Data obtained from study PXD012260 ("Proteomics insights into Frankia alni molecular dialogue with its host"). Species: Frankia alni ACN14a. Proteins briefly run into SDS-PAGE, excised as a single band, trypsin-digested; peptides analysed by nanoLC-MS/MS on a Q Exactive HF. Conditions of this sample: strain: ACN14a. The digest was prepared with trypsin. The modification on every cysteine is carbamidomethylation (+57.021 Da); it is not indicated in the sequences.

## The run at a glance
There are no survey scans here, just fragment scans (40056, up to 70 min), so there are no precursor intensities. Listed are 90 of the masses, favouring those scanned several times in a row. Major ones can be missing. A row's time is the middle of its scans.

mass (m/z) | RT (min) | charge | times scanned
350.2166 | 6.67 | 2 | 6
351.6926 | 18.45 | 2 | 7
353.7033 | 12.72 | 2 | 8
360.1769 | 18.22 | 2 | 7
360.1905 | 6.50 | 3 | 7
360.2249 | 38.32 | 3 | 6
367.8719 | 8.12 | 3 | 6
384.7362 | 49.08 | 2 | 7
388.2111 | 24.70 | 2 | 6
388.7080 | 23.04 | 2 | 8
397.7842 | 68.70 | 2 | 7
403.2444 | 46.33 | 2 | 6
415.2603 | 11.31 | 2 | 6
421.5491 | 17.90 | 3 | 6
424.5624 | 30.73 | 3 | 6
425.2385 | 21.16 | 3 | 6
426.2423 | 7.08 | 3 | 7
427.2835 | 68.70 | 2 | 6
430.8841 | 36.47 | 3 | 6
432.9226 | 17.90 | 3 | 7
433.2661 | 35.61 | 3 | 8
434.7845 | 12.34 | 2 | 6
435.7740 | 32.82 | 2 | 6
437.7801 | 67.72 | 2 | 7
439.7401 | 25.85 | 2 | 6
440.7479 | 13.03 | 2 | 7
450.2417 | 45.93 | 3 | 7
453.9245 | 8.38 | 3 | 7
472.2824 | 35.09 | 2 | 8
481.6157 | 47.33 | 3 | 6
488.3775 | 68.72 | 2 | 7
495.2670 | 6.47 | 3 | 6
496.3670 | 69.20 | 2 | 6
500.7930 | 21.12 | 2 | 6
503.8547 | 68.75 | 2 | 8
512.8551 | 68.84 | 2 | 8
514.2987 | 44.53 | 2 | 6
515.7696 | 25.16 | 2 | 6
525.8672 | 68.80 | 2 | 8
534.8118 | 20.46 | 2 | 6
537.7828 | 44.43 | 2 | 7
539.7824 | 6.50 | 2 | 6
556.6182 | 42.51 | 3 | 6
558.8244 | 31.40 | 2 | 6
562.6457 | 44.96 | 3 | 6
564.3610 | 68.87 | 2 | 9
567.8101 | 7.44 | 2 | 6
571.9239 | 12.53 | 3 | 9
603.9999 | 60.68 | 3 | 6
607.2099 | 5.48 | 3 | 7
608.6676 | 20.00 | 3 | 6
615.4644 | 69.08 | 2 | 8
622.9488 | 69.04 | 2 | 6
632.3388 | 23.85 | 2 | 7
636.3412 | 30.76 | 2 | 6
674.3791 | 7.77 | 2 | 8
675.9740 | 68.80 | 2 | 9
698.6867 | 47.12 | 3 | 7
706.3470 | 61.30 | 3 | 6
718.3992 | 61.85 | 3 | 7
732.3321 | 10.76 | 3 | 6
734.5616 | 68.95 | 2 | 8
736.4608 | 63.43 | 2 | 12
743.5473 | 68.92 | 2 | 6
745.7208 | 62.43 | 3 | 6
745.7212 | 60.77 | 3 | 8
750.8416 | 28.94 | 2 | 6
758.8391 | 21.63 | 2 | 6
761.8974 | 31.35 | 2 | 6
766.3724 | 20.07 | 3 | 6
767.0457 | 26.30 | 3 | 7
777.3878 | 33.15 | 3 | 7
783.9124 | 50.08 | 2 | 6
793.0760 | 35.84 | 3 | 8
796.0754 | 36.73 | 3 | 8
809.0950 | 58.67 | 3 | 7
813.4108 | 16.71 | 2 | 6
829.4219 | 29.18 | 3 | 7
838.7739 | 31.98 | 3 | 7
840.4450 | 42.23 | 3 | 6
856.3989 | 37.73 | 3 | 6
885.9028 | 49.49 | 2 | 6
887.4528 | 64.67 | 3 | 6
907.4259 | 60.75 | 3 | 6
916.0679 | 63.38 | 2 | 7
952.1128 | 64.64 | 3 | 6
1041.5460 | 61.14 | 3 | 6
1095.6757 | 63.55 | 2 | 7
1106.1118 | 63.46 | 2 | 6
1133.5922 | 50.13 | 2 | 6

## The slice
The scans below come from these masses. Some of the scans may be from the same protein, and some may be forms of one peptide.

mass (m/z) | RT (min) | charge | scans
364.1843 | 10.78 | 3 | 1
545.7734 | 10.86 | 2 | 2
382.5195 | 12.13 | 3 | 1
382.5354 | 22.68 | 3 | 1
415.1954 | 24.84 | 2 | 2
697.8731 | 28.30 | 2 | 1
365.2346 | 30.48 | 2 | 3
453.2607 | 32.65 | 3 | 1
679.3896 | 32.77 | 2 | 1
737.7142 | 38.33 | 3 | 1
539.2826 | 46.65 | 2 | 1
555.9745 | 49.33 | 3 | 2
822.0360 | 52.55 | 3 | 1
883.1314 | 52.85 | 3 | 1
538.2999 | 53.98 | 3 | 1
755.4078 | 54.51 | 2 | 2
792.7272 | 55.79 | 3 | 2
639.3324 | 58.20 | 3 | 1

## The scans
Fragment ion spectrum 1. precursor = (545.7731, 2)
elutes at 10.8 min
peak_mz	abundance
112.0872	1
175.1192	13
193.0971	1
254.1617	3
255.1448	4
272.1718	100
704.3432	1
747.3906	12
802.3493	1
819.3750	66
Peptide call: GYGAAAGRDPR (90%)
Source protein: Maltokinase (FRAAL5901, Q0RDE3)
Ions assigned: 175.1192 is y1; 272.1718 is y2; 704.3432 is b8; 819.3750 is b9; 254.1617 is y2-18; 255.1448 is y2-17; 802.3493 is b9-17; 193.0971 is a2; 112.0872 is R-17 immonium

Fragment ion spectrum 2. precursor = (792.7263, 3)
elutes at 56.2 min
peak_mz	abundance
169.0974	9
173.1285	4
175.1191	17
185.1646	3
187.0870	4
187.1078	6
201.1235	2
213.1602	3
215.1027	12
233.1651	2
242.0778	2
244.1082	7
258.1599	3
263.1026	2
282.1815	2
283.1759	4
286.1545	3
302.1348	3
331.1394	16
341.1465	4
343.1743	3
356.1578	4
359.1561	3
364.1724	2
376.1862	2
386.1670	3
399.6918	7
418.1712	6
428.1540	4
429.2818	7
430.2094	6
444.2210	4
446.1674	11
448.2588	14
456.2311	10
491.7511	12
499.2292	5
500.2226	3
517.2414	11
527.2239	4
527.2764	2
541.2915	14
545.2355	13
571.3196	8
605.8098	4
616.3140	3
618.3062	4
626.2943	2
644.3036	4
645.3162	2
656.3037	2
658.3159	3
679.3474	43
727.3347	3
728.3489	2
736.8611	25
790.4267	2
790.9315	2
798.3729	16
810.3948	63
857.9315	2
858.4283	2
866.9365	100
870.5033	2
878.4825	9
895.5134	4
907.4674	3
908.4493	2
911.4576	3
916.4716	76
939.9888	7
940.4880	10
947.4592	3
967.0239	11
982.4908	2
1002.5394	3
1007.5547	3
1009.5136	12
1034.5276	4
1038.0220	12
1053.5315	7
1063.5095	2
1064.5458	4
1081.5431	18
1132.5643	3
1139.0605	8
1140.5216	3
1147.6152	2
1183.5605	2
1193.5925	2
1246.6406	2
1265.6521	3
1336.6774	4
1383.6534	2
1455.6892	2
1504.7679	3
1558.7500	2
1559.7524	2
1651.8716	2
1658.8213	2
Peptide call: VDSGWVLFDFEGEPARPVAER (99%)
Source protein: Maltokinase (FRAAL5901, Q0RDE3)
Ions assigned: 175.1191 is y1; 571.3196 is y5; 895.5134 is y8; 448.2588 is y8^2; 541.2915 is y10^2; 605.8098 is y11^2; 679.3474 is y12^2; 736.8611 is y13^2; 810.3948 is y14^2; 866.9365 is y15^2; 916.4716 is y16^2; 1009.5136 is y17^2; 1038.0220 is y18^2; 1081.5431 is y19^2; 1139.0605 is y20^2; 215.1027 is b2; 302.1348 is b3; 359.1561 is b4; 545.2355 is b5; 644.3036 is b6; 286.1545 is y2-18; 878.4825 is y8-17; 1064.5458 is y10-17; 1193.5925 is y11-17; 1455.6892 is y13-17; 728.3489 is y13-17^2; 857.9315 is y15-18^2; 858.4283 is y15-17^2; 907.4674 is y16-18^2; 341.1465 is b4-18; 527.2239 is b5-18; 626.2943 is b6-18; 187.1078 is a2; 517.2414 is a5; 616.3140 is a6; 169.0974 is int. PA; 185.1646 is int. VL-28; 213.1602 is int. VL; 244.1082 is int. GW; 263.1026 is int. FD; 331.1394 is int. SGW; 343.1743 is int. GWV; 376.1862 is int. LFD; 430.2094 is int. SGWV; 446.1674 is int. DSGW

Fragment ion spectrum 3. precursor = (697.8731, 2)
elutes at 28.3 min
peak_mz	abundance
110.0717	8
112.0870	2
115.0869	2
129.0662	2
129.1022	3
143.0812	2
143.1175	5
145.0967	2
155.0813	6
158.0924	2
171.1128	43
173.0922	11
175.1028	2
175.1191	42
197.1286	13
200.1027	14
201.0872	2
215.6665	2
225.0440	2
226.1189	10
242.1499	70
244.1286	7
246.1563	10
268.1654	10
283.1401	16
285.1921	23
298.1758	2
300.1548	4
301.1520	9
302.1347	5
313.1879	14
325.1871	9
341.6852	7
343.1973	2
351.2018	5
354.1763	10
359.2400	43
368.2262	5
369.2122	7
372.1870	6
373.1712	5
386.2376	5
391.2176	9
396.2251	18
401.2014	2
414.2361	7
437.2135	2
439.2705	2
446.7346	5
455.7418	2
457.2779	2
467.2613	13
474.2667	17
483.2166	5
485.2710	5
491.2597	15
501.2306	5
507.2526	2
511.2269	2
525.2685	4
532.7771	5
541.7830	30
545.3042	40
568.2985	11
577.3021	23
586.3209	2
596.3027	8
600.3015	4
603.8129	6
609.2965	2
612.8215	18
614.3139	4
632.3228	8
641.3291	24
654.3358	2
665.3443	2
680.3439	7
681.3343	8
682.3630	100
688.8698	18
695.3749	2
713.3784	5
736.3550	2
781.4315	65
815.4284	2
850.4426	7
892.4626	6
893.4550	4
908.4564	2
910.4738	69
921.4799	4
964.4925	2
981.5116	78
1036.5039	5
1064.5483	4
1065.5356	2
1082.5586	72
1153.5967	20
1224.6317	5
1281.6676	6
Peptide call: LGAATAEVHADLAR (99%)
Source protein: Maltokinase (FRAAL5901, Q0RDE3)
Ions assigned: 175.1191 is y1; 246.1563 is y2; 359.2400 is y3; 474.2667 is y4; 545.3042 is y5; 682.3630 is y6; 781.4315 is y7; 391.2176 is y7^2; 910.4738 is y8; 455.7418 is y8^2; 981.5116 is y9; 491.2597 is y9^2; 1082.5586 is y10; 541.7830 is y10^2; 1153.5967 is y11; 577.3021 is y11^2; 1224.6317 is y12; 612.8215 is y12^2; 641.3291 is y13^2; 171.1128 is b2; 242.1499 is b3; 313.1879 is b4; 414.2361 is b5; 485.2710 is b6; 614.3139 is b7; 713.3784 is b8; 850.4426 is b9; 921.4799 is b10; 1036.5039 is b11; 158.0924 is y1-17; 892.4626 is y8-18; 893.4550 is y8-17; 446.7346 is y8-18^2; 964.4925 is y9-17; 1064.5483 is y10-18; 1065.5356 is y10-17; 532.7771 is y10-18^2; 568.2985 is y11-18^2; 603.8129 is y12-18^2; 632.3228 is y13-18^2; 396.2251 is b5-18; 467.2613 is b6-18; 596.3027 is b7-18; 695.3749 is b8-18; 143.1175 is a2; 285.1921 is a4; 386.2376 is a5; 457.2779 is a6; 586.3209 is a7; 688.8698 is p-18^2; 115.0869 is int. AA-28; 129.0662 is int. GA; 143.0812 is int. AA; 145.0967 is int. AT-28; 155.0813 is int. AT-18; 173.0922 is int. AT; 200.1027 is int. GAA; 201.0872 is int. AE; 226.1189 is int. AAT-18; 244.1286 is int. AAT; 300.1548 is int. AEV; 301.1520 is int. GAAT; 302.1347 is int. TAE; 373.1712 is int. ATAE; 401.2014 is int. TAEV; 437.2135 is int. AEVH; 110.0717 is H immonium; 112.0870 is R-17 immonium

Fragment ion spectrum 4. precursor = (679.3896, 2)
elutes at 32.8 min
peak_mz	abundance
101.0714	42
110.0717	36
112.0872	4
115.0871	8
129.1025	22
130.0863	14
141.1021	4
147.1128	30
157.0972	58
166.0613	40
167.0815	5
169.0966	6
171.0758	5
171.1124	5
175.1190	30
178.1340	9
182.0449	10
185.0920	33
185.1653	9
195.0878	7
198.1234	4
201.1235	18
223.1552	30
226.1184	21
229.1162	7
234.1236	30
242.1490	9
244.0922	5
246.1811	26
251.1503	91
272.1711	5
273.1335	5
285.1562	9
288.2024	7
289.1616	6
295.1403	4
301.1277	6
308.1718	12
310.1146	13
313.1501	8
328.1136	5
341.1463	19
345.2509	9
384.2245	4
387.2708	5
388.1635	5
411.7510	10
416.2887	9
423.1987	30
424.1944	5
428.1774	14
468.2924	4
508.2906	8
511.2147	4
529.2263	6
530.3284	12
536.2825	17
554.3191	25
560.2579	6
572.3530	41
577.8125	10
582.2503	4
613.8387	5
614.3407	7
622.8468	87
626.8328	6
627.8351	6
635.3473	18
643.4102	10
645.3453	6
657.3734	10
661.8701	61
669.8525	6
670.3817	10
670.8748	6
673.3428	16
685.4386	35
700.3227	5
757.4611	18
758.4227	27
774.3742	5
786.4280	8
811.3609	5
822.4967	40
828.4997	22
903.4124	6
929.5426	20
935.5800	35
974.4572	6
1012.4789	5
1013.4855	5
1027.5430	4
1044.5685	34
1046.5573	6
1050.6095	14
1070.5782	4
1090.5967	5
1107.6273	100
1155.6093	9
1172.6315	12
Peptide call: LHGDLHLGQVLR (99%)
Source protein: Maltokinase (FRAAL5901, Q0RDE3)
Ions assigned: 175.1190 is y1; 288.2024 is y2; 387.2708 is y3; 572.3530 is y5; 685.4386 is y6; 822.4967 is y7; 411.7510 is y7^2; 935.5800 is y8; 468.2924 is y8^2; 1050.6095 is y9; 1107.6273 is y10; 554.3191 is y10^2; 622.8468 is y11^2; 251.1503 is b2; 308.1718 is b3; 423.1987 is b4; 536.2825 is b5; 673.3428 is b6; 786.4280 is b7; 1070.5782 is b10; 1090.5967 is y10-17; 613.8387 is y11-18^2; 223.1552 is a2; 508.2906 is a5; 645.3453 is a6; 670.3817 is p-18^2; 670.8748 is p-17^2; 171.1124 is int. LG; 195.0878 is int. HG; 201.1235 is int. DL-28; 229.1162 is int. DL; 285.1562 is int. GQV; 310.1146 is int. HGD; 101.0714 is Q immonium; 110.0717 is H immonium; 112.0872 is R-17 immonium; 614.3407 is y11-18^2 isotope
Probably mixed in: SPQDTANLNAVVK, charge 2, m/z 678.86; its peaks: 147.1128 is y1; 185.0920 is b2; 246.1811 is y2; 313.1501 is b3; 345.2509 is y3; 416.2887 is y4; 428.1774 is b4; 529.2263 is b5; 530.3284 is y5; 643.4102 is y6; 757.4611 is y7; 828.4997 is y8; 929.5426 is y9; 1044.5685 is y10; 1172.6315 is y11

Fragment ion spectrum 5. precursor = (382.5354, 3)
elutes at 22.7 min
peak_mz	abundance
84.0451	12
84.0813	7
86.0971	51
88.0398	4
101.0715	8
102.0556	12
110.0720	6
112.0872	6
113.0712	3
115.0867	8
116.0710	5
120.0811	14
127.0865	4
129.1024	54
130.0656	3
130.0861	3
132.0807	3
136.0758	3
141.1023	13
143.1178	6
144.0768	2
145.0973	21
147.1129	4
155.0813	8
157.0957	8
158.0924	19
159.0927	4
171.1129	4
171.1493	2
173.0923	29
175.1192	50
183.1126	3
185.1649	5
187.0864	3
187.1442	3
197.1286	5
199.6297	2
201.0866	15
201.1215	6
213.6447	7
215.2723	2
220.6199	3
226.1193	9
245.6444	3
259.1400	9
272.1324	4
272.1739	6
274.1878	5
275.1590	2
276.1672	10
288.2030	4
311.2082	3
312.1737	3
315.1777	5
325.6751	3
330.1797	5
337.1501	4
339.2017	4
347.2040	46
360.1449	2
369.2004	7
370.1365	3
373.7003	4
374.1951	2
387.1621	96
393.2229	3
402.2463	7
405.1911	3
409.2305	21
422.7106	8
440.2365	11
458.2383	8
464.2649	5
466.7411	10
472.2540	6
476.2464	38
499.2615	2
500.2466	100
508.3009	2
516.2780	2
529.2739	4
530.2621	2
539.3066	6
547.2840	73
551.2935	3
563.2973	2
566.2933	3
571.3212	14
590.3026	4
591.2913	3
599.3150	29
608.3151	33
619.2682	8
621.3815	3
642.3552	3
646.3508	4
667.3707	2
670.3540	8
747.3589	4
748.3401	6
Peptide call: RDDLVAEATR (99%)
Source protein: Maltokinase (FRAAL5901, Q0RDE3)
Ions assigned: 175.1192 is y1; 276.1672 is y2; 347.2040 is y3; 476.2464 is y4; 547.2840 is y5; 646.3508 is y6; 272.1324 is b2; 387.1621 is b3; 500.2466 is b4; 599.3150 is b5; 670.3540 is b6; 158.0924 is y1-17; 259.1400 is y2-17; 330.1797 is y3-17; 458.2383 is y4-18; 529.2739 is y5-18; 530.2621 is y5-17; 370.1365 is b3-17; 472.2540 is a4; 571.3212 is a5; 642.3552 is a6; 143.1178 is int. VA-28; 145.0973 is int. AT-28; 155.0813 is int. AT-18; 171.1129 is int. VA; 173.0923 is int. AT; 201.0866 is int. AE; 84.0451 is E-18 immonium; 86.0971 is L/I immonium; 88.0398 is D immonium; 102.0556 is E immonium; 112.0872 is R-17 immonium

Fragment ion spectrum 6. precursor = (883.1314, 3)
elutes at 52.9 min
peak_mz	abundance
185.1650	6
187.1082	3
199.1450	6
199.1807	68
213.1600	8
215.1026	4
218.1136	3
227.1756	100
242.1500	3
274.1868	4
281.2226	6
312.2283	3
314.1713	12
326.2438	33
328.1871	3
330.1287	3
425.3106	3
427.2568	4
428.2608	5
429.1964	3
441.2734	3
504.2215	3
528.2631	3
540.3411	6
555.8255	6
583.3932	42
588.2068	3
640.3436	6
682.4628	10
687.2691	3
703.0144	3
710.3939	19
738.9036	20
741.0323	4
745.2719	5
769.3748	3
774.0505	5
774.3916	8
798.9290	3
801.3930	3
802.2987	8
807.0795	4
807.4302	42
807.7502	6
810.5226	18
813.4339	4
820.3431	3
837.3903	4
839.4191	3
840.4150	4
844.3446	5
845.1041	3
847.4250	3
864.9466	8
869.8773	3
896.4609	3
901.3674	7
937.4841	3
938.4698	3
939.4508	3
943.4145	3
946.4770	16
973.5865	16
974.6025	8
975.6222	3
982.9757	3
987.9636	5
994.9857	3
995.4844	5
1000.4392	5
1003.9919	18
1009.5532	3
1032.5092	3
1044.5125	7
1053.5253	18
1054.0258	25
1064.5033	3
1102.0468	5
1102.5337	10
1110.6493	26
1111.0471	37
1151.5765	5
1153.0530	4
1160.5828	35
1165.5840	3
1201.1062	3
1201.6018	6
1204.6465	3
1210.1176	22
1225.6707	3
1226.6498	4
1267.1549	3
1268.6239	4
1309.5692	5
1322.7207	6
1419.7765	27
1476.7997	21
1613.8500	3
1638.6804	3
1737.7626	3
Peptide call: LLVVDVDYDHGPPDHYQVPLVVR with an M+2 precursor (99%)
Source protein: Maltokinase (FRAAL5901, Q0RDE3)
Ions assigned: 274.1868 is y2; 583.3932 is y5; 682.4628 is y6; 810.5226 is y7; 973.5865 is y8; 1110.6493 is y9; 555.8255 is y9^2; 1225.6707 is y10; 1322.7207 is y11; 1419.7765 is y12; 710.3939 is y12^2; 1476.7997 is y13; 738.9036 is y13^2; 1613.8500 is y14; 807.4302 is y14^2; 864.9466 is y15^2; 946.4770 is y16^2; 1003.9919 is y17^2; 1053.5253 is y18^2; 1111.0471 is y19^2; 1160.5828 is y20^2; 774.0505 is y20^3; 1210.1176 is y21^2; 807.0795 is y21^3; 227.1756 is b2; 326.2438 is b3; 425.3106 is b4; 540.3411 is b5; 798.9290 is y14-17^2; 994.9857 is y17-18^2; 995.4844 is y17-17^2; 1044.5125 is y18-18^2; 1102.0468 is y19-18^2; 1102.5337 is y19-17^2; 1201.1062 is y21-18^2; 1201.6018 is y21-17^2; 1151.5765 is b10-18; 199.1807 is a2; 185.1650 is int. LV-28; 187.1082 is int. VD-28; 199.1450 is int. VV; 213.1600 is int. LV; 215.1026 is int. VD; 312.2283 is int. LVV; 314.1713 is int. VVD; 330.1287 is int. DVD; 427.2568 is int. LVVD; 429.1964 is int. VDVD; 774.3916 is y20^3 isotope; 1054.0258 is y18^2 isotope

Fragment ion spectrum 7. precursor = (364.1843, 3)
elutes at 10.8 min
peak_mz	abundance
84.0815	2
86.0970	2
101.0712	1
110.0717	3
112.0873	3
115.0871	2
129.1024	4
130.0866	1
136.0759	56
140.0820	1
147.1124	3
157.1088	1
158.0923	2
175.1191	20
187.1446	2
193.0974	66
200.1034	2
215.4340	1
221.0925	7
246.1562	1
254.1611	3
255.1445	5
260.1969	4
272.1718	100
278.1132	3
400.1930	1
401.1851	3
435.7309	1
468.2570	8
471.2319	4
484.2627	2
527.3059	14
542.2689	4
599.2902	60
Peptide call: GYGAAAGRDPR (90%)
Source protein: Maltokinase (FRAAL5901, Q0RDE3)
Ions assigned: 175.1191 is y1; 272.1718 is y2; 435.7309 is y9^2; 221.0925 is b2; 278.1132 is b3; 157.1088 is y1-18; 158.0923 is y1-17; 254.1611 is y2-18; 255.1445 is y2-17; 401.1851 is b9-18^2; 193.0974 is a2; 200.1034 is int. GAA; 400.1930 is int. AGRD; 112.0873 is R-17 immonium; 136.0759 is Y immonium

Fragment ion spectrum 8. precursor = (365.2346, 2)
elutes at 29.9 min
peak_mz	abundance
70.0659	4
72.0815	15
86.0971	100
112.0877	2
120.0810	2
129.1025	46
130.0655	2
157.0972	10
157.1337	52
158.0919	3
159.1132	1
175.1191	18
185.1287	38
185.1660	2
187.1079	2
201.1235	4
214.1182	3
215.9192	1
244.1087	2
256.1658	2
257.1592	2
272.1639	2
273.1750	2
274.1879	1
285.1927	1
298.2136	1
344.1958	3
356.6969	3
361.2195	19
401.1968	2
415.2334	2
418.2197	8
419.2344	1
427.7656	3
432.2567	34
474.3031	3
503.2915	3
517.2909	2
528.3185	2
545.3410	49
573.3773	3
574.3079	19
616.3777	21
Peptide call: LALASVR (99%)
Source protein: Maltokinase (FRAAL5901, Q0RDE3)
Ions assigned: 175.1191 is y1; 274.1879 is y2; 361.2195 is y3; 432.2567 is y4; 545.3410 is y5; 273.1750 is y5^2; 616.3777 is y6; 185.1287 is b2; 298.2136 is b3; 158.0919 is y1-17; 257.1592 is y2-17; 344.1958 is y3-17; 415.2334 is y4-17; 528.3185 is y5-17; 157.1337 is a2; 159.1132 is int. SV-28; 187.1079 is int. SV; 256.1658 is int. ALA; 72.0815 is V immonium; 86.0971 is L/I immonium; 112.0877 is R-17 immonium
Probably mixed in: GVGVGWR, charge 2, m/z 365.70; its peaks: 157.0972 is b2; 214.1182 is b3; 418.2197 is y3; 517.2909 is y4; 574.3079 is y5

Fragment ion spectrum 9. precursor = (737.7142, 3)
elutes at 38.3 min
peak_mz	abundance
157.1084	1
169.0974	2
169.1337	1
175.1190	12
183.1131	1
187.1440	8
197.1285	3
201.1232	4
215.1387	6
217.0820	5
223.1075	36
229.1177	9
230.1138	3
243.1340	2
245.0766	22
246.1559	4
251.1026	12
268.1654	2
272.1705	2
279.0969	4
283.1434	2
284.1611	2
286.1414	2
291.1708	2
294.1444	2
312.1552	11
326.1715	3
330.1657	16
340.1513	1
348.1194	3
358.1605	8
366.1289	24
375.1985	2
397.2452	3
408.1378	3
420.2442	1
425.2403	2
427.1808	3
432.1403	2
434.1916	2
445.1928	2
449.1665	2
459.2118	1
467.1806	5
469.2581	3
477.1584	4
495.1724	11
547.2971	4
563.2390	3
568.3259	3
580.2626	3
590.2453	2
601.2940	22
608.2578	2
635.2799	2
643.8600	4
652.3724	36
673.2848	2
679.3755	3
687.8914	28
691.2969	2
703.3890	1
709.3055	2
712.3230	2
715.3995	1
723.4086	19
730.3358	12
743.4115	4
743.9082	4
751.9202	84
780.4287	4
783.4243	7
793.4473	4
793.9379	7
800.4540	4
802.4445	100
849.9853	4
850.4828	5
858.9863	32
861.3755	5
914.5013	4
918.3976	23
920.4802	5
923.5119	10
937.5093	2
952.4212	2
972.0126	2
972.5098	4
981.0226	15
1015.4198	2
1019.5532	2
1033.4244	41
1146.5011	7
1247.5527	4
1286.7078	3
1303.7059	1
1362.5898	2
Peptide call: SYDELTGAAPAVVHPRPFQR (99%)
Source protein: Maltokinase (FRAAL5901, Q0RDE3)
Ions assigned: 175.1190 is y1; 547.2971 is y4; 800.4540 is y6; 937.5093 is y7; 469.2581 is y7^2; 568.3259 is y9^2; 652.3724 is y11^2; 687.8914 is y12^2; 723.4086 is y13^2; 751.9202 is y14^2; 802.4445 is y15^2; 858.9863 is y16^2; 923.5119 is y17^2; 981.0226 is y18^2; 251.1026 is b2; 366.1289 is b3; 495.1724 is b4; 608.2578 is b5; 709.3055 is b6; 157.1084 is y1-18; 783.4243 is y6-17; 920.4802 is y7-17; 1019.5532 is y8-17; 1286.7078 is y11-17; 643.8600 is y11-17^2; 679.3755 is y12-17^2; 743.4115 is y14-17^2; 793.4473 is y15-18^2; 793.9379 is y15-17^2; 849.9853 is y16-18^2; 850.4828 is y16-17^2; 914.5013 is y17-18^2; 972.0126 is y18-18^2; 972.5098 is y18-17^2; 348.1194 is b3-18; 477.1584 is b4-18; 590.2453 is b5-18; 691.2969 is b6-18; 223.1075 is a2; 467.1806 is a4; 580.2626 is a5; 169.0974 is int. AP; 187.1440 is int. LT-28; 197.1285 is int. LT-18; 215.1387 is int. LT; 217.0820 is int. DE-28; 230.1138 is int. TGA; 243.1340 is int. EL; 245.0766 is int. DE; 268.1654 is int. PAV; 279.0969 is int. YD; 340.1513 is int. DEL-18; 358.1605 is int. DEL; 408.1378 is int. YDE; 459.2118 is int. DELT; 743.9082 is y14-17^2 isotope

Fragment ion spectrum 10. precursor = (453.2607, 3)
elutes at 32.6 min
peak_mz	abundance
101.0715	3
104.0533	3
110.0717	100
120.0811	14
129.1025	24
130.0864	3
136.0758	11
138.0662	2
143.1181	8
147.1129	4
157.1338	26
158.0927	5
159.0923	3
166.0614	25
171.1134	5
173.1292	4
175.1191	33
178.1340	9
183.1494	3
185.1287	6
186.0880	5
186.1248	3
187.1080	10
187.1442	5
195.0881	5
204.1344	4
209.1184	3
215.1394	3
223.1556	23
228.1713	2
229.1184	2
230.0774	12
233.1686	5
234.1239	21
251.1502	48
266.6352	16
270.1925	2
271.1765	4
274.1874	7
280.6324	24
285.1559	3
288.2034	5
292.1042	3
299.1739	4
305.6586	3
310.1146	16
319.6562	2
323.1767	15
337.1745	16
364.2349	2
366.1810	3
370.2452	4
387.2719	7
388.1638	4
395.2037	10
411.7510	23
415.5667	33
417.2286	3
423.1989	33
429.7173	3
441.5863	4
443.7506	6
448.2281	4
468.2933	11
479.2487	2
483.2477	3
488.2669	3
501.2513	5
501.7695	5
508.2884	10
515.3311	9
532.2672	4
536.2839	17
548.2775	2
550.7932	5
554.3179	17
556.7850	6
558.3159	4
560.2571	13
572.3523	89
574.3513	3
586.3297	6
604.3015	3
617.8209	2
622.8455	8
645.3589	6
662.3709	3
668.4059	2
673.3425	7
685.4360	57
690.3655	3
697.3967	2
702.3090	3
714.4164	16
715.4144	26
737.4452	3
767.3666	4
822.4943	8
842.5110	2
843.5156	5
Same neutral mass as scan 4, in a different charge state and at about the same time. The peaks in common include scan 4's y3, y5, y6, y7, y7^2, y8^2, y10^2 and y11^2.
Peptide call: LHGDLHLGQVLR (99%)
Source protein: Maltokinase (FRAAL5901, Q0RDE3)
Ions assigned: 175.1191 is y1; 288.2034 is y2; 387.2719 is y3; 515.3311 is y4; 572.3523 is y5; 685.4360 is y6; 822.4943 is y7; 411.7510 is y7^2; 468.2933 is y8^2; 554.3179 is y10^2; 622.8455 is y11^2; 415.5667 is y11^3; 251.1502 is b2; 423.1989 is b4; 536.2839 is b5; 673.3425 is b6; 337.1745 is b6^2; 158.0927 is y1-17; 270.1925 is y2-18; 271.1765 is y2-17; 370.2452 is y3-17; 668.4059 is y6-17; 223.1556 is a2; 395.2037 is a4; 508.2884 is a5; 143.1181 is int. LG-28; 171.1134 is int. LG; 186.0880 is int. GQ; 195.0881 is int. HG; 229.1184 is int. DL; 285.1559 is int. GQV; 299.1739 is int. LGQ; 310.1146 is int. HGD; 364.2349 is int. LHL; 101.0715 is Q immonium; 110.0717 is H immonium

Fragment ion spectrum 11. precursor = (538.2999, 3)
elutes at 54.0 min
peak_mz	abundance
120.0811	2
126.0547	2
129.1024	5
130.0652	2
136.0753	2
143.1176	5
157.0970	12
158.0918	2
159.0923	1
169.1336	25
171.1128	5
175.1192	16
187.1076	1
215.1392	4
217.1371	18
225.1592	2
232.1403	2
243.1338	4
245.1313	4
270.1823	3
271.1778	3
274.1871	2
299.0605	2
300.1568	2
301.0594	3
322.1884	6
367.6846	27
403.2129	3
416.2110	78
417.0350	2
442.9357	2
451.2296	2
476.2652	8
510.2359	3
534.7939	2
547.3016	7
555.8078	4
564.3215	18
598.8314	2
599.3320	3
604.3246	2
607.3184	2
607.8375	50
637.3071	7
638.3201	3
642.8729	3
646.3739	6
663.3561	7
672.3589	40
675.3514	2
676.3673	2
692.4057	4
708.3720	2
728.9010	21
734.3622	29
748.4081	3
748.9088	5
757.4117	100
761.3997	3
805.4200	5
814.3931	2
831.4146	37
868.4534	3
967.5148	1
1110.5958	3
Peptide call: VGLESPLRDVAGMLR (99%)
Source protein: Maltokinase (FRAAL5901, Q0RDE3)
Ions assigned: 175.1192 is y1; 476.2652 is y4; 547.3016 is y5; 646.3739 is y6; 761.3997 is y7; 564.3215 is y10^2; 607.8375 is y11^2; 672.3589 is y12^2; 728.9010 is y13^2; 757.4117 is y14^2; 157.0970 is b2; 270.1823 is b3; 967.5148 is b9; 158.0918 is y1-17; 271.1778 is y2-17; 555.8078 is y10-17^2; 598.8314 is y11-18^2; 748.4081 is y14-18^2; 129.1024 is a2; 143.1176 is int. GL-28; 171.1128 is int. GL; 215.1392 is int. LE-28; 243.1338 is int. LE; 300.1568 is int. GLE; 748.9088 is y14-18^2 isotope
Probably mixed in: LMPPWEFR, charge 2, m/z 538.27; its peaks: 245.1313 is b2; 322.1884 is y2; 451.2296 is y3; 637.3071 is y4; 734.3622 is y5; 831.4146 is y6

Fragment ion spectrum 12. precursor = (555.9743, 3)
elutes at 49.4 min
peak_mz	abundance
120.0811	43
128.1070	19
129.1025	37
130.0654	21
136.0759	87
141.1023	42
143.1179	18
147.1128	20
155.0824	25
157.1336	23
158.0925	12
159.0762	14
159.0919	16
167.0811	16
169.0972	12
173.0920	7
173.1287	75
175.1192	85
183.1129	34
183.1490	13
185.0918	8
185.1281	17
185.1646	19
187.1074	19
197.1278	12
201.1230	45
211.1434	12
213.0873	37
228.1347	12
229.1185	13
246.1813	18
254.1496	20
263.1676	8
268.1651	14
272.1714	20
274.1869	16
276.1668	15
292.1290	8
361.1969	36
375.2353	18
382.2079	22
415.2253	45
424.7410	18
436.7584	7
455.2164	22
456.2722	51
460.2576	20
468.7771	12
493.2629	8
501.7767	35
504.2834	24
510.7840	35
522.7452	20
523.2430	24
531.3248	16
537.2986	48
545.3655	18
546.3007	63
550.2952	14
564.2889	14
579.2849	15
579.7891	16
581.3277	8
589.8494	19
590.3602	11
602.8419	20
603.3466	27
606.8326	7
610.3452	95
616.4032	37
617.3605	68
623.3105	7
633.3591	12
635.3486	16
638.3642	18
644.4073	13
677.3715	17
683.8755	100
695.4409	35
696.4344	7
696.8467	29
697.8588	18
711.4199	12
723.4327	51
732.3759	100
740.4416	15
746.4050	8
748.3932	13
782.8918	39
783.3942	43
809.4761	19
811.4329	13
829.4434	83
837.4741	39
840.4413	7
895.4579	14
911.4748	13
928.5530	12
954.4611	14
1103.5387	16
Peptide call: RLWPGLNPDLEVTR (99%)
Source protein: Maltokinase (FRAAL5901, Q0RDE3)
Ions assigned: 175.1192 is y1; 276.1668 is y2; 375.2353 is y3; 504.2834 is y4; 617.3605 is y5; 829.4434 is y7; 415.2253 is y7^2; 456.2722 is b3; 610.3452 is b5; 723.4327 is b6; 837.4741 is b7; 746.4050 is b13^2; 158.0925 is y1-17; 811.4329 is y7-18; 695.4409 is a6; 809.4761 is a7; 550.2952 is p-17^3; 268.1651 is int. PGL; 382.2079 is int. PGLN; 455.2164 is int. PDLE; 159.0919 is W immonium

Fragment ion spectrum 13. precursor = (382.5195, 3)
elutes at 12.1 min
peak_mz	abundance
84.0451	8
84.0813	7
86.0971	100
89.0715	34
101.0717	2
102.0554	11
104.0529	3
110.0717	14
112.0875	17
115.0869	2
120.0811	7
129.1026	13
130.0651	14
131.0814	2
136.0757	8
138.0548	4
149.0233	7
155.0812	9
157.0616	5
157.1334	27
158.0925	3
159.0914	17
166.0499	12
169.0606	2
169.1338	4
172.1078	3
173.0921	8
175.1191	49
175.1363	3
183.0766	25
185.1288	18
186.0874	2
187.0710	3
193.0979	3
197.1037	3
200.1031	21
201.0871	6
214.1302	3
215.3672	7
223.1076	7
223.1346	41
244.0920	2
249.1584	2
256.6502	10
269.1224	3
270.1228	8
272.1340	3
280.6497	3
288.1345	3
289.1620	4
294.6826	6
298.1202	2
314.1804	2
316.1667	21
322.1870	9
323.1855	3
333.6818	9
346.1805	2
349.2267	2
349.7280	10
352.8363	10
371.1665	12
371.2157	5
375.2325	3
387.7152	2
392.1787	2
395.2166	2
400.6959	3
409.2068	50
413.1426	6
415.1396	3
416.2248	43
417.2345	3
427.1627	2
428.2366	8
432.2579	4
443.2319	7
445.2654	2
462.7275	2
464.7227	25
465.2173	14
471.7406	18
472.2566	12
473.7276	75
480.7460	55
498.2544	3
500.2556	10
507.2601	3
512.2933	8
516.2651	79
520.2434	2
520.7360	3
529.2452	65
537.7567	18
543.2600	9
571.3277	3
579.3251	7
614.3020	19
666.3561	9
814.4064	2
Peptide call: AQEWADRNR (99%)
Source protein: Maltokinase (FRAAL5901, Q0RDE3)
Ions assigned: 175.1191 is y1; 289.1620 is y2; 445.2654 is y3; 223.1346 is y3^2; 280.6497 is y4^2; 316.1667 is y5^2; 409.2068 is y6^2; 473.7276 is y7^2; 537.7567 is y8^2; 200.1031 is b2; 158.0925 is y1-17; 272.1340 is y2-17; 428.2366 is y3-17; 543.2600 is y4-17; 614.3020 is y5-17; 400.6959 is y6-17^2; 464.7227 is y7-18^2; 465.2173 is y7-17^2; 529.2452 is y8-17^2; 183.0766 is b2-17; 172.1078 is a2; 84.0451 is E-18 immonium; 101.0717 is Q immonium; 102.0554 is E immonium; 112.0875 is R-17 immonium; 159.0914 is W immonium

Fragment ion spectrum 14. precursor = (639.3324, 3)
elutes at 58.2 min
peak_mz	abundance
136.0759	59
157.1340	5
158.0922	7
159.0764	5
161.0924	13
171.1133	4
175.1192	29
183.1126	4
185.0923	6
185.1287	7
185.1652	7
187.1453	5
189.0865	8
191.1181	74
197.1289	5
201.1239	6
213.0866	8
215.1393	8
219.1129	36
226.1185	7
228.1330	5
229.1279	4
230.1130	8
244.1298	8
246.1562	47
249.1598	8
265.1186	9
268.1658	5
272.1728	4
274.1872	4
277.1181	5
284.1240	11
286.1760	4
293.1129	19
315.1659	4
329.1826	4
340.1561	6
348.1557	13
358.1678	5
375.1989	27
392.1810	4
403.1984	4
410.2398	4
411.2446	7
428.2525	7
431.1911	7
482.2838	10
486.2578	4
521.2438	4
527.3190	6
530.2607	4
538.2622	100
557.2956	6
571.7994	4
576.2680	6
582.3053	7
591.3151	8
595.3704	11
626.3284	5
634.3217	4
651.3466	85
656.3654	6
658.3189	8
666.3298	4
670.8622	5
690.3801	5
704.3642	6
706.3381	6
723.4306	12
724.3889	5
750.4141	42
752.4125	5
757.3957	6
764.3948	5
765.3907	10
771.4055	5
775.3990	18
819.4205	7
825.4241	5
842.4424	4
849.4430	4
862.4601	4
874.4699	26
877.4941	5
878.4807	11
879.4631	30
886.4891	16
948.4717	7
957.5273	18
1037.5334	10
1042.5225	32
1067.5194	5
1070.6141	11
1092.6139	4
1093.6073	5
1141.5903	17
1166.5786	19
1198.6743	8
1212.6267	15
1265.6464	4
Peptide call: AFELDKAVYEVLYEAR (99%)
Source protein: Maltokinase (FRAAL5901, Q0RDE3)
Ions assigned: 175.1192 is y1; 246.1562 is y2; 375.1989 is y3; 538.2622 is y4; 651.3466 is y5; 750.4141 is y6; 879.4631 is y7; 1042.5225 is y8; 1141.5903 is y9; 1212.6267 is y10; 670.8622 is y11^2; 849.4430 is y14^2; 219.1129 is b2; 348.1557 is b3; 576.2680 is b5; 704.3642 is b6; 775.3990 is b7; 874.4699 is b8; 1037.5334 is b9; 1166.5786 is b10; 1265.6464 is b11; 771.4055 is b13^2; 158.0922 is y1-17; 229.1279 is y2-17; 634.3217 is y5-17; 757.3957 is b7-18; 191.1181 is a2; 171.1133 is int. AV; 244.1298 is int. DK; 265.1186 is int. YE-28; 277.1181 is int. FE; 293.1129 is int. YE; 315.1659 is int. DKA; 392.1810 is int. VYE; 428.2525 is int. LDKA; 486.2578 is int. ELDK; 136.0759 is Y immonium
Probably mixed in: TSPDAFVQLAYQLAHVR, charge 3, m/z 639.34; its peaks: 189.0865 is b2; 274.1872 is y2; 411.2446 is y3; 482.2838 is y4; 595.3704 is y5; 723.4306 is y6; 886.4891 is y7; 957.5273 is y8; 1070.6141 is y9; 1198.6743 is y10

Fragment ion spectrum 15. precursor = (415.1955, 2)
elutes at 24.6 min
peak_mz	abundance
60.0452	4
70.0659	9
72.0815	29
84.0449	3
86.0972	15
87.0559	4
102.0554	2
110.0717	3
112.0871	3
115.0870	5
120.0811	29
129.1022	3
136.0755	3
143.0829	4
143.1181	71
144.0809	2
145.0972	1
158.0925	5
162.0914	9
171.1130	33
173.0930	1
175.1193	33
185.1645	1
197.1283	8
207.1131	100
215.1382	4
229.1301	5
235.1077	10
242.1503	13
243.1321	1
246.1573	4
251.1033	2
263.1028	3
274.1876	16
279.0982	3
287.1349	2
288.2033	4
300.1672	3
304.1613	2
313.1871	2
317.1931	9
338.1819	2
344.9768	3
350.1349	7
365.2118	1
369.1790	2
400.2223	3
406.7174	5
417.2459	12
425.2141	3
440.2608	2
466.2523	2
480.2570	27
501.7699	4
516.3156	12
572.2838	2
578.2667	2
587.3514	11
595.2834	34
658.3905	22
Peptide call: SFDYAAR (99%)
Source protein: Maltokinase (FRAAL5901, Q0RDE3)
Ions assigned: 175.1193 is y1; 246.1573 is y2; 317.1931 is y3; 480.2570 is y4; 595.2834 is y5; 235.1077 is b2; 350.1349 is b3; 158.0925 is y1-17; 229.1301 is y2-17; 300.1672 is y3-17; 60.0452 is a1; 207.1131 is a2; 115.0870 is int. AA-28; 143.0829 is int. AA; 251.1033 is int. DY-28; 263.1028 is int. FD; 279.0982 is int. DY; 112.0871 is R-17 immonium; 120.0811 is F immonium; 136.0755 is Y immonium
Probably mixed in: AVAAVIER, charge 2, m/z 414.75; its peaks: 171.1130 is b2; 242.1503 is b3; 304.1613 is y2; 313.1871 is b4; 417.2459 is y3; 516.3156 is y4; 587.3514 is y5; 658.3905 is y6

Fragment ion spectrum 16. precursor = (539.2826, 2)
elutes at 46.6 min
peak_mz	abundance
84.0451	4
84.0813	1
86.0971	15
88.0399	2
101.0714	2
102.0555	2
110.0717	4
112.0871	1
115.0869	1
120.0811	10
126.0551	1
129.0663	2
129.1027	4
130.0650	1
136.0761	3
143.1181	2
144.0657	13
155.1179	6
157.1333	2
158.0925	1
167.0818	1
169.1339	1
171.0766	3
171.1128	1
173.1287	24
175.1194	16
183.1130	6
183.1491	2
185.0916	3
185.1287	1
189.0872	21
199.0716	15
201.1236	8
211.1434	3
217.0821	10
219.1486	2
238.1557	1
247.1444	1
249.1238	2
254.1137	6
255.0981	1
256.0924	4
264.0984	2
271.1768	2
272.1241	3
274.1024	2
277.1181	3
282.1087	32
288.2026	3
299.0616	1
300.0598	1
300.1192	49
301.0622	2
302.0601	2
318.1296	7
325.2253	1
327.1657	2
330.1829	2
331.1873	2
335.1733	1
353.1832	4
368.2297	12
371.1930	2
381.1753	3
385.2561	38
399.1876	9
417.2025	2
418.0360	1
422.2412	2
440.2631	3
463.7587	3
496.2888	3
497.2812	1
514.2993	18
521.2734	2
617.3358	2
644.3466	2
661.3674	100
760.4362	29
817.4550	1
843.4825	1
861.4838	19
Peptide call: DTTVFEPLR (99%)
Source protein: Maltokinase (FRAAL5901, Q0RDE3)
Ions assigned: 175.1194 is y1; 288.2026 is y2; 385.2561 is y3; 514.2993 is y4; 661.3674 is y5; 331.1873 is y5^2; 760.4362 is y6; 861.4838 is y7; 217.0821 is b2; 318.1296 is b3; 417.2025 is b4; 158.0925 is y1-17; 271.1768 is y2-17; 368.2297 is y3-17; 496.2888 is y4-18; 644.3466 is y5-17; 422.2412 is y7-18^2; 199.0716 is b2-18; 300.1192 is b3-18; 399.1876 is b4-18; 88.0399 is a1; 189.0872 is a2; 173.1287 is int. TV-28; 183.1130 is int. TV-18; 183.1491 is int. PL-28; 201.1236 is int. TV; 211.1434 is int. PL; 219.1486 is int. VF-28; 247.1444 is int. VF; 249.1238 is int. FE-28; 277.1181 is int. FE; 84.0451 is E-18 immonium; 86.0971 is L/I immonium; 102.0555 is E immonium; 112.0871 is R-17 immonium; 120.0811 is F immonium

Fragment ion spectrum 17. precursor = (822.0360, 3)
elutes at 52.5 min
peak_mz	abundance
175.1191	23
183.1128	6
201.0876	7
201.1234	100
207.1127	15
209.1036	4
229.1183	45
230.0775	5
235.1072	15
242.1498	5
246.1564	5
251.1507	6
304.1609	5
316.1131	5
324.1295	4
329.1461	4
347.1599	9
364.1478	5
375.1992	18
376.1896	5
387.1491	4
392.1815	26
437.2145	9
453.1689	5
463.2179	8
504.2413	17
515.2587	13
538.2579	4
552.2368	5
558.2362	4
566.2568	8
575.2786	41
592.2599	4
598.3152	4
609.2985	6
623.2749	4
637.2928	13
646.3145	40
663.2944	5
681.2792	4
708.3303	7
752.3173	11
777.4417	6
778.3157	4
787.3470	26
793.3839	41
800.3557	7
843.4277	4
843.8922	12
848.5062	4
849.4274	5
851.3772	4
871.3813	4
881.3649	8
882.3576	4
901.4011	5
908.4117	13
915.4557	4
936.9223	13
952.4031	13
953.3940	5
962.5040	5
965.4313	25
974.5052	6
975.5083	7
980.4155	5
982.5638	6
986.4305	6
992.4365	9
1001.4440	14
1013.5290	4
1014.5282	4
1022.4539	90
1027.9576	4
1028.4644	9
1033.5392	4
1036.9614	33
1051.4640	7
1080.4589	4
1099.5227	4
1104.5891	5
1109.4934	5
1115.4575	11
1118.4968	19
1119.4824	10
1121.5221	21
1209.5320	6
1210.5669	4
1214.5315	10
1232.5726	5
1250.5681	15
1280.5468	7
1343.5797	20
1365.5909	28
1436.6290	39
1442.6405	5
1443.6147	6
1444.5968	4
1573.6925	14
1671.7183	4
Peptide call: DLYAEADLHADEVGGDFAAEAER (99%)
Source protein: Maltokinase (FRAAL5901, Q0RDE3)
Ions assigned: 175.1191 is y1; 304.1609 is y2; 375.1992 is y3; 504.2413 is y4; 575.2786 is y5; 646.3145 is y6; 793.3839 is y7; 908.4117 is y8; 965.4313 is y9; 1022.4539 is y10; 1121.5221 is y11; 1250.5681 is y12; 1365.5909 is y13; 1436.6290 is y14; 1573.6925 is y15; 787.3470 is y15^2; 843.8922 is y16^2; 901.4011 is y17^2; 936.9223 is y18^2; 1001.4440 is y19^2; 1036.9614 is y20^2; 1118.4968 is y21^2; 229.1183 is b2; 392.1815 is b3; 463.2179 is b4; 592.2599 is b5; 663.2944 is b6; 1028.4644 is b9; 1214.5315 is b11; 1343.5797 is b12; 1442.6405 is b13; 1671.7183 is b16; 992.4365 is y19-18^2; 1027.9576 is y20-18^2; 1109.4934 is y21-18^2; 201.1234 is a2; 201.0876 is int. AE; 207.1127 is int. YA-28; 209.1036 is int. HA; 230.0775 is int. GGD; 235.1072 is int. YA; 251.1507 is int. LH; 316.1131 is int. EAD; 324.1295 is int. HAD; 329.1461 is int. VGGD; 364.1478 is int. YAE; 387.1491 is int. AEAD; 437.2145 is int. ADLH
Probably mixed in: AGLPAQAALSAATWSAR, charge 2, m/z 821.44; its peaks: 242.1498 is b3; 246.1564 is y2; 849.4274 is y8; 962.5040 is y9; 1033.5392 is y10

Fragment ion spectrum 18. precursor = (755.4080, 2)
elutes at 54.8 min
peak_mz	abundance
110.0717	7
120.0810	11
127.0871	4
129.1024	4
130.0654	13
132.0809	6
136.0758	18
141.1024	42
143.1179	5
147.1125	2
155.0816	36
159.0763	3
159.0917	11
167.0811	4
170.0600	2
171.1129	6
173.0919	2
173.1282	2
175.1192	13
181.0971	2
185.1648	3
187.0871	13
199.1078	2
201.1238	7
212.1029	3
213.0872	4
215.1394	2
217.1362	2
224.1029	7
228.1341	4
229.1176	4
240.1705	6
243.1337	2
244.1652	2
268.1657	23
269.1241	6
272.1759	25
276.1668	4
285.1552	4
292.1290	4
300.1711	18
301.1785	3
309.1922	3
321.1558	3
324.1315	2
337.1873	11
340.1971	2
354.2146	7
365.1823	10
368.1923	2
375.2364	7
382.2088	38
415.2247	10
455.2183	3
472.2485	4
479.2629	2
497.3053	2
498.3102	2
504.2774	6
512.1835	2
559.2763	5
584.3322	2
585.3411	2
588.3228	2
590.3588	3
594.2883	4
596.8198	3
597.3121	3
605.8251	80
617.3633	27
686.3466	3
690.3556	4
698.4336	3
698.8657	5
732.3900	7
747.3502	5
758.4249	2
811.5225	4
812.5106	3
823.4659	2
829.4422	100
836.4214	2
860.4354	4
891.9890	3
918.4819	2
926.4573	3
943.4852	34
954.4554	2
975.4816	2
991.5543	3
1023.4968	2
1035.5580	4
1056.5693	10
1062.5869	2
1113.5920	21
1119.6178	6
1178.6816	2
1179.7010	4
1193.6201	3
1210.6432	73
Compared with scan 12, this peptide measures about 156.10 Da lighter. Recurring here: that scan's y1, y2, y3, y4, y5, y7 and y7^2. Shifted by that mass: that scan's b3 to 300.1711 (b2 here).
Peptide call: LWPGLNPDLEVTR (99%)
Source protein: Maltokinase (FRAAL5901, Q0RDE3)
Ions assigned: 175.1192 is y1; 276.1668 is y2; 375.2364 is y3; 504.2774 is y4; 617.3633 is y5; 732.3900 is y6; 829.4422 is y7; 415.2247 is y7^2; 943.4852 is y8; 472.2485 is y8^2; 1056.5693 is y9; 1113.5920 is y10; 1210.6432 is y11; 605.8251 is y11^2; 698.8657 is y12^2; 300.1711 is b2; 926.4573 is y8-17; 1193.6201 is y11-17; 596.8198 is y11-18^2; 597.3121 is y11-17^2; 690.3556 is y12-17^2; 272.1759 is a2; 127.0871 is int. PG-28; 143.1179 is int. GL-28; 155.0816 is int. PG; 171.1129 is int. GL; 173.1282 is int. VT-28; 201.1238 is int. VT; 212.1029 is int. NP; 213.0872 is int. PD; 215.1394 is int. LE-28; 228.1341 is int. LN; 229.1176 is int. DL; 243.1337 is int. LE; 268.1657 is int. PGL; 285.1552 is int. GLN; 382.2088 is int. PGLN; 479.2629 is int. PGLNP; 594.2883 is int. PGLNPD; 159.0917 is W immonium

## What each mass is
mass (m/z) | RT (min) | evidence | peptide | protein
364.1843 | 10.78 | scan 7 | GYGAAAGRDPR | Maltokinase (Q0RDE3)
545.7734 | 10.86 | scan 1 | GYGAAAGRDPR | Maltokinase (Q0RDE3)
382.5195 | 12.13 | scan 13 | AQEWADRNR | Maltokinase (Q0RDE3)
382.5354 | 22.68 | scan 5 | RDDLVAEATR | Maltokinase (Q0RDE3)
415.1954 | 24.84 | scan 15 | SFDYAAR | Maltokinase (Q0RDE3)
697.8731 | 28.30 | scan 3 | LGAATAEVHADLAR | Maltokinase (Q0RDE3)
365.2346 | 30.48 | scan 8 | LALASVR | Maltokinase (Q0RDE3)
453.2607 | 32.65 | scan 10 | LHGDLHLGQVLR | Maltokinase (Q0RDE3)
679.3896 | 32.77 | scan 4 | LHGDLHLGQVLR | Maltokinase (Q0RDE3)
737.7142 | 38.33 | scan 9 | SYDELTGAAPAVVHPRPFQR | Maltokinase (Q0RDE3)
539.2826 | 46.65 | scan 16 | DTTVFEPLR | Maltokinase (Q0RDE3)
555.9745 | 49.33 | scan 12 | RLWPGLNPDLEVTR | Maltokinase (Q0RDE3)
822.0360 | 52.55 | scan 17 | DLYAEADLHADEVGGDFAAEAER | Maltokinase (Q0RDE3)
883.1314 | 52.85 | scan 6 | LLVVDVDYDHGPPDHYQVPLVVR with an M+2 precursor | Maltokinase (Q0RDE3)
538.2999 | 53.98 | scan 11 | VGLESPLRDVAGMLR | Maltokinase (Q0RDE3)
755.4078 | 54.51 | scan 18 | LWPGLNPDLEVTR | Maltokinase (Q0RDE3)
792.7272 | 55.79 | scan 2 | VDSGWVLFDFEGEPARPVAER | Maltokinase (Q0RDE3)
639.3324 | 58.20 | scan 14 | AFELDKAVYEVLYEAR | Maltokinase (Q0RDE3)

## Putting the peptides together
- Scans 1, 2, 3, 4, 5, 6, 7, 8, 9, 10, 11, 12, 13, 14, 15, 16, 17 and 18: 16 peptides of Maltokinase (FRAAL5901, Q0RDE3). These scans cover residues 37-68, 111-120, 152-165, 209-252, 295-369, 385-393, 399-409 and 417-432 of its 486 residues.